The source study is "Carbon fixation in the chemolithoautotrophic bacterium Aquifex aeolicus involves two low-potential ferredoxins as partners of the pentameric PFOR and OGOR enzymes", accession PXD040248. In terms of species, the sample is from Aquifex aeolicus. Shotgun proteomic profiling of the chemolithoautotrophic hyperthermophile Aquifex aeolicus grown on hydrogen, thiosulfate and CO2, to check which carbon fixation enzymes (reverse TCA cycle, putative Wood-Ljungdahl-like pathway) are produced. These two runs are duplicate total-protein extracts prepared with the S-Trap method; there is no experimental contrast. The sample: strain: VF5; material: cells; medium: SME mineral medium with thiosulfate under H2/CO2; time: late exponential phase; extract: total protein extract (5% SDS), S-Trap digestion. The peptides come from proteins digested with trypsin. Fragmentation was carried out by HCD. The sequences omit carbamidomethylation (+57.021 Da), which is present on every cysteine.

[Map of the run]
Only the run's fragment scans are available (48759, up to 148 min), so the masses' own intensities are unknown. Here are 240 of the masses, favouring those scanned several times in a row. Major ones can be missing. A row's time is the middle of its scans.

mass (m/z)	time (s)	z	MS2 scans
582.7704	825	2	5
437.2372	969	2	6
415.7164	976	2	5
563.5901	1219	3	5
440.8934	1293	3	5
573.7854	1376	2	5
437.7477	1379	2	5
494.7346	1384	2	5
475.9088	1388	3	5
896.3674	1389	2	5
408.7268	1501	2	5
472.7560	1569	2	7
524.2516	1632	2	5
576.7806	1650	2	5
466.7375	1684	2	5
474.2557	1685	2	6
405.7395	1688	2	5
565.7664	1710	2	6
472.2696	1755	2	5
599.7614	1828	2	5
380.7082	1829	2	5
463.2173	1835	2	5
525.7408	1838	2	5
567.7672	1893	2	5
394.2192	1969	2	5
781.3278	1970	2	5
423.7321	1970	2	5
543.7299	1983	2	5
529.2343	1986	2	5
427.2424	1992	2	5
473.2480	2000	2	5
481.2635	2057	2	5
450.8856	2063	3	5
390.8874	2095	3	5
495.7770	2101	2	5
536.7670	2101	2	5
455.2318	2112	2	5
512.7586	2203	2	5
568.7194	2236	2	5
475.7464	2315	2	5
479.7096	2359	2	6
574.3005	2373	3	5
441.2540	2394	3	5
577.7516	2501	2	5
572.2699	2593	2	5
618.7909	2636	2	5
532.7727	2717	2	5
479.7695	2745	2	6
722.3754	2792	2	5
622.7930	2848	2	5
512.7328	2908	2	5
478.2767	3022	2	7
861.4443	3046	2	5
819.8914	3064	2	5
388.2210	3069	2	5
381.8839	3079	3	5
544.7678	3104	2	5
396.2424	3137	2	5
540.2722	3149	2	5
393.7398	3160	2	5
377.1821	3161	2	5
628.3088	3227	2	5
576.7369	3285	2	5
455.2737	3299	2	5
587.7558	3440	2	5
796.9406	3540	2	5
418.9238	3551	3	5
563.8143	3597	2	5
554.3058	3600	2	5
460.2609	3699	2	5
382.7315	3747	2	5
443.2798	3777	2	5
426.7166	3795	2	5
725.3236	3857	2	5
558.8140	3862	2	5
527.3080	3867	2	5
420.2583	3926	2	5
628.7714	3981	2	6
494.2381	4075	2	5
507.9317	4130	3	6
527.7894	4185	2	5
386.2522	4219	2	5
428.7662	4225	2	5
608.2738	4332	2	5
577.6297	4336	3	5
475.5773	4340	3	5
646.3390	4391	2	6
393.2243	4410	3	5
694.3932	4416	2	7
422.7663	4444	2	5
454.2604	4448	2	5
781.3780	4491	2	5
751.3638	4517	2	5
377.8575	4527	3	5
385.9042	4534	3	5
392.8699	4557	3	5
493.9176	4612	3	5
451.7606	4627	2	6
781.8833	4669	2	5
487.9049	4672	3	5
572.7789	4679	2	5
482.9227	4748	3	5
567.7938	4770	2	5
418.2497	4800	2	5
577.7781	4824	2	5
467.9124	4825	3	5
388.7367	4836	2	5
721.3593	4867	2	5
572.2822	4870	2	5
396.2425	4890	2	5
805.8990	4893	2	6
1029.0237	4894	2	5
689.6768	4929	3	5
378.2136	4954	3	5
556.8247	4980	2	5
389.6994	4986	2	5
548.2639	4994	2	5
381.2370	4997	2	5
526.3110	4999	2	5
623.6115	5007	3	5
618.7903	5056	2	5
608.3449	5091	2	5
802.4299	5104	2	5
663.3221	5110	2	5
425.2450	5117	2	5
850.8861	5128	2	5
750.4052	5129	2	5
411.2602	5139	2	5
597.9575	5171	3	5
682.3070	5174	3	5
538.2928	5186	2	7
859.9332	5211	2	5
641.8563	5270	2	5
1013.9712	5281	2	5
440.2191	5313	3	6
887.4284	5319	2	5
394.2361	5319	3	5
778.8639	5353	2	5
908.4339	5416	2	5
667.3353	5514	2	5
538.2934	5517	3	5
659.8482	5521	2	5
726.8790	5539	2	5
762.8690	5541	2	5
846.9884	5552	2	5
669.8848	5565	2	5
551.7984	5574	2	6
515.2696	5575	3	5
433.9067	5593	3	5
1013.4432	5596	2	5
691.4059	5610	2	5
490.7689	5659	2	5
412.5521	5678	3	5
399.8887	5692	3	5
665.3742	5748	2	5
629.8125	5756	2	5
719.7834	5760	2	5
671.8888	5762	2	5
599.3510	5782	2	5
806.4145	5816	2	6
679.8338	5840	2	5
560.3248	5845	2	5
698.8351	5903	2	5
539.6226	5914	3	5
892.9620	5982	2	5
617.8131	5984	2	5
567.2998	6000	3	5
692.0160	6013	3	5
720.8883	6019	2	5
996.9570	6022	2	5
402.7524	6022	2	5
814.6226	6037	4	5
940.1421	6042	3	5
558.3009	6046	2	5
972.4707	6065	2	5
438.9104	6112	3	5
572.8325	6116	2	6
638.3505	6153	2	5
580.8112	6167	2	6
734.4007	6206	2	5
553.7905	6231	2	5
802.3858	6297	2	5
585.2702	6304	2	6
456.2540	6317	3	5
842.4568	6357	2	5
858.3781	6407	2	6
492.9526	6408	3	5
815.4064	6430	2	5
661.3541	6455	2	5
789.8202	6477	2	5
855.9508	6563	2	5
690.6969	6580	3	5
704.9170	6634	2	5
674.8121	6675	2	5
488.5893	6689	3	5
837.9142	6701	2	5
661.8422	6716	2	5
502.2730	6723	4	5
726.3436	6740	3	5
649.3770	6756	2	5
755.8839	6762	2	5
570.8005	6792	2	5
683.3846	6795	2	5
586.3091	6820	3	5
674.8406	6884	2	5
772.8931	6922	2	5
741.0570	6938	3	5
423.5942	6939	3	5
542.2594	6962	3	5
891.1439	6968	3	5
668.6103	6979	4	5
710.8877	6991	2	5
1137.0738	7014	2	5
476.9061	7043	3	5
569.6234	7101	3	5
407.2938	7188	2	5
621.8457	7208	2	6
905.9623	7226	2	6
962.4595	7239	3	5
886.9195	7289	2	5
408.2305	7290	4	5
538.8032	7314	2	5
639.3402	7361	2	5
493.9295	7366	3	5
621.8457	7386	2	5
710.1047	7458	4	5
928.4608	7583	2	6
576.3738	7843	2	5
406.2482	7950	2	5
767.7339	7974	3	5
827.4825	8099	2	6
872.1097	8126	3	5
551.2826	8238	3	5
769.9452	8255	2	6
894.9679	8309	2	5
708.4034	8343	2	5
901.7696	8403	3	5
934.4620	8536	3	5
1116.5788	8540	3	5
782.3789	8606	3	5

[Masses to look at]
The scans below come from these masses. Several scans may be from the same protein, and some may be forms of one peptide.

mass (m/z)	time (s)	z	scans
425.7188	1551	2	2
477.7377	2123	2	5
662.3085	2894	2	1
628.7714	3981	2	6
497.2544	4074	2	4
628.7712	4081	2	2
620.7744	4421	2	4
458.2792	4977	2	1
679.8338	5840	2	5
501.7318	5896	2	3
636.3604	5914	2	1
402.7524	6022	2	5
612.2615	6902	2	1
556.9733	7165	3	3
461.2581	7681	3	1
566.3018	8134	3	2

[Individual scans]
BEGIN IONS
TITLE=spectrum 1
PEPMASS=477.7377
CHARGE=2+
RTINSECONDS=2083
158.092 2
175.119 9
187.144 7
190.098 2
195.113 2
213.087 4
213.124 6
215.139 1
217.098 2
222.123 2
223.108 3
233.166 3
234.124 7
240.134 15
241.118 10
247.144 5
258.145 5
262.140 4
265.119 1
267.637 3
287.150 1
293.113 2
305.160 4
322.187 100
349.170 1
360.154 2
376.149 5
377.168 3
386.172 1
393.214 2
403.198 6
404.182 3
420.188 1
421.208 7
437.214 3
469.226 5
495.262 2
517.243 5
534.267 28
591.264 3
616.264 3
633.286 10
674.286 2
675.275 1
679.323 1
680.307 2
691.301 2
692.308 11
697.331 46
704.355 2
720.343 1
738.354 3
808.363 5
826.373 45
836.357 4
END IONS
Match: KEYPDFR
Confidence: confident, 99%
Alternative assignments: none
Source protein: Large ribosomal subunit protein bL19 (rplS, O67767)
Ions assigned: 158.092 y1-NH3, 175.119 y1, 213.087 internal PD, 240.134 b2-H2O, 241.118 b2-NH3, 258.145 b2, 265.119 internal EY-CO, 267.637 y4(2+), 293.113 internal EY, 305.160 y2-NH3, 322.187 y2, 349.170 y5(2+), 360.154 internal PDF, 376.149 internal YPD, 393.214 a3, 403.198 b3-H2O, 404.182 b3-NH3, 420.188 y3-NH3, 421.208 b3, 437.214 y3, 469.226 p-NH3(2+), 517.243 y4-NH3, 534.267 y4, 616.264 b5-NH3, 633.286 b5, 679.323 y5-H2O, 680.307 y5-NH3, 697.331 y5, 808.363 y6-H2O, 826.373 y6

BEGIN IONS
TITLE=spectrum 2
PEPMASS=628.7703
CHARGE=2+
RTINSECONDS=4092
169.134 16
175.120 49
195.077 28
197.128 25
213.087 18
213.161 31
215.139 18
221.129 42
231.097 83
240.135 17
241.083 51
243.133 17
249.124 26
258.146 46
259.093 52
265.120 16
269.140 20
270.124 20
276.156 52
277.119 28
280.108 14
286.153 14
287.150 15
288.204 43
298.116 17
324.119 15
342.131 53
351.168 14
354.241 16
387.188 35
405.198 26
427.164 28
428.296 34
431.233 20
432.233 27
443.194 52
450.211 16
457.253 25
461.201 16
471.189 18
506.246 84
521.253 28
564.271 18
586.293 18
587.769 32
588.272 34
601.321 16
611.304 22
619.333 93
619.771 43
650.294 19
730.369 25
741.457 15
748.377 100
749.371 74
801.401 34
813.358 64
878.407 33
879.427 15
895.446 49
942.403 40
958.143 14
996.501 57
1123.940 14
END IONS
Match: QWEYEAM[Oxidation]QR
Confidence: confident, 99%
Alternative assignments: none
Source protein: Large ribosomal subunit protein bL19 (rplS, O67767)
Ions assigned: 175.120 y1, 286.153 y2-NH3, 287.150 a2, 298.116 b2-NH3, 427.164 b3-NH3, 450.211 y3, 457.253 y4-CH4SO, 521.253 y4, 586.293 y5-CH4SO, 619.771 p-H2O(2+), 650.294 y5, 813.358 y6, 878.407 y7-CH4SO, 942.403 y7
Likely co-fragmented peptide: EETFELTEEK [z=2] - 259.093 b2, 276.156 y2, 405.198 y3, 506.246 y4, 619.333 y5, 748.377 y6, 895.446 y7

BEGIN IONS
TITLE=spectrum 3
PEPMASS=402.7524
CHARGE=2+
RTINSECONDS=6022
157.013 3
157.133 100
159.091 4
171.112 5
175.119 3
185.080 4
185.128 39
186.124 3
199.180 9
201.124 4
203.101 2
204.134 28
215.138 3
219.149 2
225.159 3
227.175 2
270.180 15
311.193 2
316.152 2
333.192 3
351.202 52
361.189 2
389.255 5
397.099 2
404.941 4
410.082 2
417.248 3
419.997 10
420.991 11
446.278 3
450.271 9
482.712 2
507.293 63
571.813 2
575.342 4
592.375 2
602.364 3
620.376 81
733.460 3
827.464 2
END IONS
Match: ALLGVFGK
Confidence: confident, 99%
Alternative assignments: none
Source protein: Uncharacterized protein (aq_336, O66668)
Ions assigned: 157.133 a2, 171.112 internal LG, 185.128 b2, 186.124 y2-H2O, 199.180 internal LL-CO, 204.134 y2, 227.175 internal LL, 270.180 internal LGV, 333.192 y3-H2O, 351.202 y3, 361.189 internal GVFG, 417.248 internal LGVF, 450.271 y4, 507.293 y5, 620.376 y6, 733.460 y7

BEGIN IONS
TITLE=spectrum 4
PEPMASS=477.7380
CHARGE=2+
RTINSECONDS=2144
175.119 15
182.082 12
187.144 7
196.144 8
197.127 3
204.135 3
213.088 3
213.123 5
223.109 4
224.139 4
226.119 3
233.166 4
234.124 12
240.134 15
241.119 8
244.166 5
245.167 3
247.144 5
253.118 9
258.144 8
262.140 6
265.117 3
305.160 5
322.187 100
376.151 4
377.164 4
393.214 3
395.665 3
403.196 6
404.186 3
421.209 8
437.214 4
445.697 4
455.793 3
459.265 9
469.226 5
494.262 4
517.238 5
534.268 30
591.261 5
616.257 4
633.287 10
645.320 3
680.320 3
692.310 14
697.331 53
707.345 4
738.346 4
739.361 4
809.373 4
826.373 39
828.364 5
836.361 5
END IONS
Same precursor as scan 1. Shared peaks include that scan's b3, b5, y1, y2, y3, y4, y5 and y6.
Match: KEYPDFR
Confidence: confident, 99%
Alternative assignments: none
Source protein: Large ribosomal subunit protein bL19 (rplS, O67767)
Ions assigned: 175.119 y1, 213.088 internal PD, 240.134 b2-H2O, 241.119 b2-NH3, 258.144 b2, 305.160 y2-NH3, 322.187 y2, 376.151 internal YPD, 393.214 a3, 403.196 b3-H2O, 404.186 b3-NH3, 421.209 b3, 437.214 y3, 469.226 p-NH3(2+), 517.238 y4-NH3, 534.268 y4, 616.257 b5-NH3, 633.287 b5, 697.331 y5, 826.373 y6

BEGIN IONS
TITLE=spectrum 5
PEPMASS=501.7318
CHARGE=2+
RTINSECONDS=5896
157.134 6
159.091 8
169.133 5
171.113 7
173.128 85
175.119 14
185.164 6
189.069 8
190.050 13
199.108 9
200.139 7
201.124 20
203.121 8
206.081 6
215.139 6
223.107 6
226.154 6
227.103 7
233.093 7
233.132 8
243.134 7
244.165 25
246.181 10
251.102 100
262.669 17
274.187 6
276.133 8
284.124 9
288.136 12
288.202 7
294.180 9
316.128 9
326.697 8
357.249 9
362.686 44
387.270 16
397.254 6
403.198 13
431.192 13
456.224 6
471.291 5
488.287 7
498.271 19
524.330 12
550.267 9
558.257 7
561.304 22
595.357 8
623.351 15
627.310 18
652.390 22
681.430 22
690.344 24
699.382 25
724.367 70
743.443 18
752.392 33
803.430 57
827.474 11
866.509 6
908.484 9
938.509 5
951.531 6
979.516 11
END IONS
Match: DYPEGFFK
Confidence: confident, 98%
Alternative assignments: none
Source protein: Uncharacterized protein (aq_336, O66668)
Ions assigned: 251.102 a2, 284.124 internal PEG, 294.180 y2, 362.686 y6(2+), 431.192 internal PEGF, 498.271 y4, 627.310 y5, 724.367 y6

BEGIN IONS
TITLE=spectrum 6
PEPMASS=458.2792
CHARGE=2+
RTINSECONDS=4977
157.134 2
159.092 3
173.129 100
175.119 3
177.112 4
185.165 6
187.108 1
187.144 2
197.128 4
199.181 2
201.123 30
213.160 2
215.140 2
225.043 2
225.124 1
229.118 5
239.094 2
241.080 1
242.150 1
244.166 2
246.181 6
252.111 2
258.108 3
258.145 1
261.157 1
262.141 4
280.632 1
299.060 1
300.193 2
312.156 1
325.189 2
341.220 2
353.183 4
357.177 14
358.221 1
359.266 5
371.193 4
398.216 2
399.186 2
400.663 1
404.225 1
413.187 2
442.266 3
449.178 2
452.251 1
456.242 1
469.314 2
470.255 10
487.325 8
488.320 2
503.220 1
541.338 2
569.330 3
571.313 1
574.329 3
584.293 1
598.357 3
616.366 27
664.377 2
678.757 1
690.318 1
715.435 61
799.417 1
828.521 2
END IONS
Match: SLVEQLVK
Confidence: confident, 99%
Alternative assignments: none
Source protein: Uncharacterized protein (aq_336, O66668)
Ions assigned: 173.129 a2, 185.165 internal LV-CO, 201.123 b2, 213.160 internal LV, 229.118 internal VE, 242.150 internal QL, 244.166 y4(2+), 246.181 y2, 258.108 internal EQ, 300.193 b3, 341.220 internal QLV, 353.183 internal EQL-H2O, 357.177 internal VEQ, 358.221 y6(2+), 359.266 y3, 371.193 internal EQL, 469.314 y4-H2O, 487.325 y4, 598.357 y5-H2O, 616.366 y5, 715.435 y6, 828.521 y7

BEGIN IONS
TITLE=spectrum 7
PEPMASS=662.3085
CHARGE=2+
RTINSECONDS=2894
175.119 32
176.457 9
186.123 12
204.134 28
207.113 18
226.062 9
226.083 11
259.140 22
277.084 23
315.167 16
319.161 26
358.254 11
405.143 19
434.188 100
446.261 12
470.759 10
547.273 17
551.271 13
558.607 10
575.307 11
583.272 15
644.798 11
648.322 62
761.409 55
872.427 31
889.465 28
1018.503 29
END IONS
Match: unknown

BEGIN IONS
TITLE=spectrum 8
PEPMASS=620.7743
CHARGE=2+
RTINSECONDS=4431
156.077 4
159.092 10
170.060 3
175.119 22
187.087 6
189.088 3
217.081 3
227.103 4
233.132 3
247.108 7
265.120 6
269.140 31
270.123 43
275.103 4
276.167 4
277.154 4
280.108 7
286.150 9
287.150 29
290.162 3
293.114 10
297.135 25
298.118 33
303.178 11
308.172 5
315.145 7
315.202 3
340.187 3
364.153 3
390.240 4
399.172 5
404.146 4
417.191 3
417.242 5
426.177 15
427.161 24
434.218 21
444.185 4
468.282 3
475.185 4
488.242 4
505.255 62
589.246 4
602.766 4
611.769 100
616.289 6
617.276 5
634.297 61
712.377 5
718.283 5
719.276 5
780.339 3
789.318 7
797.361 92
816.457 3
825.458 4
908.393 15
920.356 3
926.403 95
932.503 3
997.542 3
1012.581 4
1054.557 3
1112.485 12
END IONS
Relative to scan 2, the neutral mass is about 15.99 Da lighter. The peaks in common include scan 2's y1. Shifted by that mass: scan 2's y3 to 434.218, y4 to 505.255, y5 to 634.297, y6 to 797.361, y7 to 926.403.
Match: QWEYEAMQR
Confidence: confident, 99%
Alternative assignments: none
Source protein: Large ribosomal subunit protein bL19 (rplS, O67767)
Ions assigned: 159.092 immonium W, 175.119 y1, 265.120 internal EY-CO, 275.103 internal EY-H2O, 286.150 y2-NH3, 287.150 a2, 293.114 internal EY, 297.135 b2-H2O, 298.118 b2-NH3, 303.178 y2, 315.145 b2, 364.153 internal YEA, 417.191 y3-NH3, 426.177 b3-H2O, 427.161 b3-NH3, 434.218 y3, 444.185 b3, 505.255 y4, 589.246 b4-H2O, 611.769 p-H2O(2+), 616.289 y5-H2O, 617.276 y5-NH3, 634.297 y5, 718.283 b5-H2O, 780.339 y6-NH3, 789.318 b6-H2O, 797.361 y6, 908.393 y7-H2O, 920.356 b7-H2O, 926.403 y7, 1112.485 y8

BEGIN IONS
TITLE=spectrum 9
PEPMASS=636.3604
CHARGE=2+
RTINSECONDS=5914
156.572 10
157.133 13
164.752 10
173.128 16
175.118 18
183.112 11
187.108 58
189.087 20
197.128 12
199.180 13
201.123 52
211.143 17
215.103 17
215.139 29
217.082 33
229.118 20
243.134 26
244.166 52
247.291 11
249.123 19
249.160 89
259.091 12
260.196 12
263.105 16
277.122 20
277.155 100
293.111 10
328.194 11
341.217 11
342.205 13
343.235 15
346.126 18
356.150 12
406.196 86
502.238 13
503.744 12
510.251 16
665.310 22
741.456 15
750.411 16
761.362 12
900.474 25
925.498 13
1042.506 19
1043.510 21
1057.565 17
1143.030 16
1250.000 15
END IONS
Match: no confident match

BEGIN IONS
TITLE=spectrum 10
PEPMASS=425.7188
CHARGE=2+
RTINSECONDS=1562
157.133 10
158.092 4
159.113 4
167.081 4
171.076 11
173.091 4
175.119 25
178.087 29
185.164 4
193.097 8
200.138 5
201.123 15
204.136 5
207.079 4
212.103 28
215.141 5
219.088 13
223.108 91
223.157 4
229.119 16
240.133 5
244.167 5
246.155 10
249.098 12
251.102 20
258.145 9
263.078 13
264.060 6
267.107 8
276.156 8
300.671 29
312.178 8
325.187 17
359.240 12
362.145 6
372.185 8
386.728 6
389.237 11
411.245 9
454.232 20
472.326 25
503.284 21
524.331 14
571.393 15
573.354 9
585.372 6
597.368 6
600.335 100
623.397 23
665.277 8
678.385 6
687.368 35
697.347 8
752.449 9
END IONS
Match: YSPNIEK
Confidence: confident, 98%
Alternative assignments: none
Source protein: Large ribosomal subunit protein bL19 (rplS, O67767)
Ions assigned: 212.103 internal PN, 223.108 a2, 251.102 b2, 258.145 y2-H2O, 276.156 y2, 300.671 y5(2+), 325.187 internal PNI, 389.237 y3, 454.232 internal PNIE, 503.284 y4, 600.335 y5, 687.368 y6

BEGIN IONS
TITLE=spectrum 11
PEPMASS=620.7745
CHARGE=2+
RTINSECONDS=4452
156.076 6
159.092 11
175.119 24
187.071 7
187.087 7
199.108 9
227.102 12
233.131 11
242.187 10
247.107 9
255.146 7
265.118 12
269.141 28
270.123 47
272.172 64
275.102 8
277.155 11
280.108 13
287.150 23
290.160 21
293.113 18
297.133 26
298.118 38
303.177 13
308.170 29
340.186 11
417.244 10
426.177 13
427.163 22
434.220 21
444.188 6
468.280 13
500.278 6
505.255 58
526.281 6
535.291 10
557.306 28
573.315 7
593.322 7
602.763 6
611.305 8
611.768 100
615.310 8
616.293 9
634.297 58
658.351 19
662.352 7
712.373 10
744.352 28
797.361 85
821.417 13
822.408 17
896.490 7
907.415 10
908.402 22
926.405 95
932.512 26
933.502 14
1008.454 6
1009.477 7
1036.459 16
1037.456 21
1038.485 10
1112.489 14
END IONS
The same precursor as scan 8 and at about the same time. Shared peaks include that scan's y1, y2, y3, y4, y5, y6, y7 and y8.
Match: QWEYEAMQR
Confidence: confident, 99%
Alternative assignments: none
Source protein: Large ribosomal subunit protein bL19 (rplS, O67767)
Ions assigned: 159.092 immonium W, 175.119 y1, 265.118 internal EY-CO, 275.102 internal EY-H2O, 287.150 a2, 293.113 internal EY, 297.133 b2-H2O, 298.118 b2-NH3, 303.177 y2, 426.177 b3-H2O, 427.163 b3-NH3, 434.220 y3, 444.188 b3, 505.255 y4, 611.768 p-H2O(2+), 616.293 y5-H2O, 634.297 y5, 797.361 y6, 908.402 y7-H2O, 926.405 y7, 1112.489 y8
Likely co-fragmented peptide: RLSEEEYEYTGVEPR [z=3] - 272.172 y2, 557.306 y5, 615.310 b5, 658.351 y6, 744.352 b6, 821.417 y7, 907.415 b7, 1036.459 b8

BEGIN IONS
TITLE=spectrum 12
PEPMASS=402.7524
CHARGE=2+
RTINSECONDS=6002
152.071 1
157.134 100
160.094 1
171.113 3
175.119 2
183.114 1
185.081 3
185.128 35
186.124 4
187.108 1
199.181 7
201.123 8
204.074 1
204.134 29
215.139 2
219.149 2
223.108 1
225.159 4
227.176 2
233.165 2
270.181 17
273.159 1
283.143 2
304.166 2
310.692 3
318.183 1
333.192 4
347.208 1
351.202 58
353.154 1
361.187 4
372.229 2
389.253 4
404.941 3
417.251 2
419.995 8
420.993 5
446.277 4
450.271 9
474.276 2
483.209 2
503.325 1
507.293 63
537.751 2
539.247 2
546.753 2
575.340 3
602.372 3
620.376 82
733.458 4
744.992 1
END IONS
The same precursor as scan 3 and at about the same time. Shared peaks include that scan's b2, y2, y3, y4, y5, y6 and y7.
Match: ALLGVFGK
Confidence: confident, 99%
Alternative assignments: none
Source protein: Uncharacterized protein (aq_336, O66668)
Ions assigned: 157.134 a2, 171.113 internal LG, 185.128 b2, 186.124 y2-H2O, 187.108 y2-NH3, 199.181 internal LL-CO, 204.134 y2, 227.176 internal LL, 270.181 internal LGV, 304.166 internal GVF, 310.692 y6(2+), 333.192 y3-H2O, 351.202 y3, 361.187 internal GVFG, 417.251 internal LGVF, 450.271 y4, 507.293 y5, 620.376 y6, 733.458 y7

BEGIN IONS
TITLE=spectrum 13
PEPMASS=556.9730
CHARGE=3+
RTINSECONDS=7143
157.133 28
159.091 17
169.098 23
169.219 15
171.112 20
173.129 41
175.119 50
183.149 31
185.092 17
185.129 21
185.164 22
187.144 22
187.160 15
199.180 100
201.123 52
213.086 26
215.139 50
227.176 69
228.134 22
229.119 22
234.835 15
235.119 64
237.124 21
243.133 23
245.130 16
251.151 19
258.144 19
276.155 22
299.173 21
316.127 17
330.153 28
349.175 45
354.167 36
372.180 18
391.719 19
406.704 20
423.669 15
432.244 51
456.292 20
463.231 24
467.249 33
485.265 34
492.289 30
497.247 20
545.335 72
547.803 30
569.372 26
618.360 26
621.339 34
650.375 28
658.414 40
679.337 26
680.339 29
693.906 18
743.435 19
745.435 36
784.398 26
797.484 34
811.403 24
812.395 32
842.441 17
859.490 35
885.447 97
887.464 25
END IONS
Match: HPHIPDINSLLGVEK
Confidence: confident, 99%
Alternative assignments: none
Source protein: Uncharacterized protein (aq_336, O66668)
Ions assigned: 235.119 b2, 243.133 b4(2+), 258.144 y2-H2O, 276.155 y2, 349.175 b6(2+), 354.167 b3-H2O, 372.180 b3, 432.244 y4, 463.231 internal HIPD, 467.249 b4-H2O, 485.265 b4, 497.247 b9-H2O(2+), 545.335 y5, 658.414 y6, 679.337 b6-H2O, 745.435 y7, 859.490 y8

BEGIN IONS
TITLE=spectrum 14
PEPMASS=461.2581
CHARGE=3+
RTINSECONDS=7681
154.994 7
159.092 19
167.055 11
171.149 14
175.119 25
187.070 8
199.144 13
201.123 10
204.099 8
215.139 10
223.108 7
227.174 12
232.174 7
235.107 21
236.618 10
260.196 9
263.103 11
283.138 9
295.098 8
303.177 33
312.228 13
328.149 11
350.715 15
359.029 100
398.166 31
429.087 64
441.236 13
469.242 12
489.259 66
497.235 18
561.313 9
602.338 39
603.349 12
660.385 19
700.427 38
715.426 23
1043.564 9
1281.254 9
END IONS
Match: GLPANDVLLWGAR
Confidence: confident, 99%
Alternative assignments: none
Source protein: Uncharacterized protein (aq_336, O66668)
Ions assigned: 159.092 immonium W, 175.119 y1, 236.618 y4-NH3(2+), 283.138 internal PAN, 303.177 y3, 398.166 internal PAND, 489.259 y4, 497.235 internal PANDV, 602.338 y5, 715.426 y6, 1043.564 y9

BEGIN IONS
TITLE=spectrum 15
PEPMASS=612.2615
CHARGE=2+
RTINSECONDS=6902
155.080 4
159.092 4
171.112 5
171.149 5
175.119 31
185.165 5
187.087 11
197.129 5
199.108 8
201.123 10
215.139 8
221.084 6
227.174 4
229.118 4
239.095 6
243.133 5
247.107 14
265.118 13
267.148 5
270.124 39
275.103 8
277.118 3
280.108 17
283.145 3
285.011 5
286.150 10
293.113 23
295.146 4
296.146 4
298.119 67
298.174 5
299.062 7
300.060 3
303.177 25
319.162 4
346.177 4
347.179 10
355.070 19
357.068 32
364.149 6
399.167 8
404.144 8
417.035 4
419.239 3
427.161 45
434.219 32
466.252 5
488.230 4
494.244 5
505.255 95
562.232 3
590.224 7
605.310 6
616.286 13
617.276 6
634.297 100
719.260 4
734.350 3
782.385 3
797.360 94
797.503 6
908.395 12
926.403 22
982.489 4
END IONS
Against scan 8, the neutral mass is about 17.03 Da lighter. Shared peaks include that scan's y1, y2, y3, y4, y5, y6 and y7. Moved by the same mass: scan 8's b2 to 298.119, b3 to 427.161.
Match: [Gln->pyro-Glu]-QWEYEAMQR
Confidence: confident, 99%
Alternative assignments: none
Source protein: Large ribosomal subunit protein bL19 (rplS, O67767)
Ions assigned: 159.092 immonium W, 175.119 y1, 265.118 internal EY-CO, 270.124 a2, 275.103 internal EY-H2O, 280.108 b2-H2O, 286.150 y2-NH3, 293.113 internal EY, 298.119 b2, 303.177 y2, 364.149 internal YEA, 399.167 a3, 427.161 b3, 434.219 y3, 488.230 y4-NH3, 505.255 y4, 562.232 a4, 590.224 b4, 616.286 y5-H2O, 617.276 y5-NH3, 634.297 y5, 797.360 y6, 908.395 y7-H2O, 926.403 y7

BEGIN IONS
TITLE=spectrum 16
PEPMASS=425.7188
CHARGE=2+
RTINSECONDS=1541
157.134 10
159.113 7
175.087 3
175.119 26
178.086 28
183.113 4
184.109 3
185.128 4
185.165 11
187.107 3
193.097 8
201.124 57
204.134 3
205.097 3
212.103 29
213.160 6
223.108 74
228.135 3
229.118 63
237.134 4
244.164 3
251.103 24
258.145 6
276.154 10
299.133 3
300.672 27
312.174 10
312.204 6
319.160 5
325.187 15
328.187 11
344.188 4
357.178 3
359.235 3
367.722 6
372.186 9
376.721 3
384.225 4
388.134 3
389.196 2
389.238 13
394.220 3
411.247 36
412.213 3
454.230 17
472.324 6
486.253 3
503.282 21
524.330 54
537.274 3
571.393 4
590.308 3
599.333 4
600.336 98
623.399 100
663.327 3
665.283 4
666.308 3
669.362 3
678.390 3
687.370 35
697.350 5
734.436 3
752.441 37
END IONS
Same precursor as scan 10 and at about the same time. Recurring here: scan 10's b2, y2, y3, y4, y5, y5(2+) and y6.
Match: YSPNIEK
Confidence: confident, 98%
Alternative assignments: none
Source protein: Large ribosomal subunit protein bL19 (rplS, O67767)
Ions assigned: 223.108 a2, 251.103 b2, 258.145 y2-H2O, 276.154 y2, 299.133 internal SPN, 300.672 y5(2+), 325.187 internal PNI, 344.188 y6(2+), 357.178 internal NIE, 389.238 y3, 454.230 internal PNIE, 486.253 y4-NH3, 503.282 y4, 600.336 y5, 669.362 y6-H2O, 687.370 y6

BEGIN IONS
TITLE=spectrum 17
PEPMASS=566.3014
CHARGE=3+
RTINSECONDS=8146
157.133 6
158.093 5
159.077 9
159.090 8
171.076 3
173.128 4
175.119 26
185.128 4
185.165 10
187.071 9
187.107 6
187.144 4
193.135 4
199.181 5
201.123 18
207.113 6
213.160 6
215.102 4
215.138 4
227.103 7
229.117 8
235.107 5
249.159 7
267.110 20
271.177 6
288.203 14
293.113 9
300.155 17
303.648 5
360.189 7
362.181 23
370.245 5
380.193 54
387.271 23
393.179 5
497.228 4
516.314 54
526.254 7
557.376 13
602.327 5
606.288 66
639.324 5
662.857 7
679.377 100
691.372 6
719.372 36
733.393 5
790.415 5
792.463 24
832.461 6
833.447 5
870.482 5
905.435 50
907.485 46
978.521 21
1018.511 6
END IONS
Match: HEIPELADLYEVLR
Confidence: confident, 99%
Alternative assignments: none
Source protein: Uncharacterized protein (aq_336, O66668)
Ions assigned: 157.133 internal LA-CO, 158.093 y1-NH3, 159.077 internal AD-CO, 175.119 y1, 185.128 internal LA, 185.165 internal VL-CO, 187.071 internal AD, 201.123 internal DL-CO, 213.160 internal VL, 227.103 internal PE, 229.117 internal DL, 267.110 b2, 271.177 y2-NH3, 288.203 y2, 293.113 internal YE, 300.155 internal LAD, 303.648 b5(2+), 360.189 b6(2+), 362.181 b3-H2O, 370.245 y3-NH3, 380.193 b3, 387.271 y3, 516.314 y4, 526.254 internal PELAD, 606.288 b5, 679.377 y5, 719.372 b6, 790.415 b7, 792.463 y6, 905.435 b8, 907.485 y7, 978.521 y8, 1018.511 b9

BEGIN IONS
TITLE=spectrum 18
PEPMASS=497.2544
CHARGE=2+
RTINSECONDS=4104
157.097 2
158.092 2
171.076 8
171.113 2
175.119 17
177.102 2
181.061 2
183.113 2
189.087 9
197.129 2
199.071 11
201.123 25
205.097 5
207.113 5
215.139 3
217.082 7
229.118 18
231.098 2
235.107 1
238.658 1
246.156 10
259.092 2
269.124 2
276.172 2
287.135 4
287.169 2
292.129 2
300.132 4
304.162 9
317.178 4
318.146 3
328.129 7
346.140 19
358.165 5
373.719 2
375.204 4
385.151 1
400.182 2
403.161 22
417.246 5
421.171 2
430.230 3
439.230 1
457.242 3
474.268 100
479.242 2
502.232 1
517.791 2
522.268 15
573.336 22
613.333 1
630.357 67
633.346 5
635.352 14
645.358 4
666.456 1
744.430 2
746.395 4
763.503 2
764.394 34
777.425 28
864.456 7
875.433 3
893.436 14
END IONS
Match: ESFGVGIER
Confidence: confident, 99%
Alternative assignments: none
Source protein: Large ribosomal subunit protein bL19 (rplS, O67767)
Ions assigned: 157.097 internal GV, 158.092 y1-NH3, 171.113 internal GI, 175.119 y1, 177.102 internal FG-CO, 189.087 a2, 199.071 b2-H2O, 205.097 internal FG, 207.113 internal SF-CO, 217.082 b2, 235.107 internal SF, 287.135 y2-NH3, 287.169 y5(2+), 292.129 internal SFG, 304.162 y2, 346.140 b3-H2O, 403.161 b4-H2O, 417.246 y3, 421.171 b4, 457.242 y4-NH3, 474.268 y4, 502.232 b5-H2O, 573.336 y5, 613.333 y6-NH3, 630.357 y6, 777.425 y7, 864.456 y8

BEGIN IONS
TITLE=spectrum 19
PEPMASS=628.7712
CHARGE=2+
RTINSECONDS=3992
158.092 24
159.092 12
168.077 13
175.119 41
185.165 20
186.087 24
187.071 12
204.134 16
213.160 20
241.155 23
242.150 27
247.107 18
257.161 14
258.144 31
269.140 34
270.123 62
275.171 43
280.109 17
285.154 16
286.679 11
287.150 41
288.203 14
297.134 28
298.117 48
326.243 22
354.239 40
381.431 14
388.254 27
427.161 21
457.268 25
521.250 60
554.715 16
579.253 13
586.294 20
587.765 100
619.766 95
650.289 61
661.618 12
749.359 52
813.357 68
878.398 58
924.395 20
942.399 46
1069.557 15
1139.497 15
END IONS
Same precursor as scan 2, but 2 min earlier. Shared peaks include that scan's y1, y4, y5, y6 and y7.
Match: QWEYEAM[Oxidation]QR
Confidence: confident, 99%
Alternative assignments: none
Source protein: Large ribosomal subunit protein bL19 (rplS, O67767)
Ions assigned: 158.092 y1-NH3, 159.092 immonium W, 175.119 y1, 287.150 a2, 297.134 b2-H2O, 298.117 b2-NH3, 427.161 b3-NH3, 521.250 y4, 586.294 y5-CH4SO, 619.766 p-H2O(2+), 650.289 y5, 749.359 y6-CH4SO, 813.357 y6, 878.398 y7-CH4SO, 924.395 y7-H2O, 942.399 y7

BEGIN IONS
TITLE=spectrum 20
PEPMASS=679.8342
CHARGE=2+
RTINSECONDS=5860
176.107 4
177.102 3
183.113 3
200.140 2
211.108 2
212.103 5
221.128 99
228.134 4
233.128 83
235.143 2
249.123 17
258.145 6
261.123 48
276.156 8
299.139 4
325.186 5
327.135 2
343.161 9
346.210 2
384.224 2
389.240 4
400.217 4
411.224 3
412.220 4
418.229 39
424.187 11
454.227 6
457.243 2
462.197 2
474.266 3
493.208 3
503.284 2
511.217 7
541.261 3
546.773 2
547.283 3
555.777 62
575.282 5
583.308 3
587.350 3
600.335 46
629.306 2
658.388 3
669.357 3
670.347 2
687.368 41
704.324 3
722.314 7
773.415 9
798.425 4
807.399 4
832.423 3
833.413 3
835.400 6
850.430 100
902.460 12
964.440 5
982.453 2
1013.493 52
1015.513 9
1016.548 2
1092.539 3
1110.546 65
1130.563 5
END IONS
Compared with scan 10, the neutral mass is about 508.23 Da heavier. Recurring here: scan 10's y2, y3, y4, y5 and y6.
Match: TFPYYSPNIEK
Confidence: confident, 99%
Alternative assignments: none
Source protein: Large ribosomal subunit protein bL19 (rplS, O67767)
Ions assigned: 200.140 internal NI-CO, 212.103 internal PN, 221.128 a2, 228.134 internal NI, 233.128 internal PY-CO, 249.123 b2, 258.145 y2-H2O, 261.123 internal PY, 276.156 y2, 299.139 internal YY-CO, 325.186 internal PNI, 327.135 internal YY, 389.240 y3, 412.220 internal SPNI, 424.187 internal PYY, 454.227 internal PNIE, 462.197 internal YSPN, 503.284 y4, 511.217 internal PYYS, 546.773 y9-H2O(2+), 555.777 y9(2+), 583.308 y5-NH3, 600.335 y5, 629.306 y10(2+), 669.357 y6-H2O, 670.347 y6-NH3, 687.368 y6, 722.314 internal PYYSPN, 832.423 y7-H2O, 850.430 y7, 1013.493 y8, 1092.539 y9-H2O, 1110.546 y9

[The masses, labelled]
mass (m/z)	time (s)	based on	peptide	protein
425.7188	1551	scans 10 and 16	YSPNIEK	rplS
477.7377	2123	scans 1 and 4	KEYPDFR	rplS
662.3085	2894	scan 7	unknown	-
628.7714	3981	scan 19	QWEYEAM[Oxidation]QR	rplS
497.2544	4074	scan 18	ESFGVGIER	rplS
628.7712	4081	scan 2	QWEYEAM[Oxidation]QR	rplS
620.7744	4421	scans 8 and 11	QWEYEAMQR	rplS
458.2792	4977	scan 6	SLVEQLVK	Uncharacterized protein (O66668)
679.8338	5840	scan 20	TFPYYSPNIEK	rplS
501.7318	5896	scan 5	DYPEGFFK	Uncharacterized protein (O66668)
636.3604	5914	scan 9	unknown	-
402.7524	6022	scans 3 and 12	ALLGVFGK	Uncharacterized protein (O66668)
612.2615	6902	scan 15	[Gln->pyro-Glu]-QWEYEAMQR	rplS
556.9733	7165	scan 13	HPHIPDINSLLGVEK	Uncharacterized protein (O66668)
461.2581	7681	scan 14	GLPANDVLLWGAR	Uncharacterized protein (O66668)
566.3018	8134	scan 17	HEIPELADLYEVLR	Uncharacterized protein (O66668)

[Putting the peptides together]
- Scans 1, 2, 4, 8, 10, 11, 15, 16, 18, 19 and 20: 5 peptides of Large ribosomal subunit protein bL19 (rplS, O67767). These scans cover residues 17-23, 66-85 and 119-127 of its 154 residues.
- Scans 3, 5, 6, 12, 13, 14 and 17: 6 peptides of Uncharacterized protein (aq_336, O66668). These scans cover residues 2-9, 19-26, 43-57, 72-84, 94-101 and 112-125 of its 196 residues.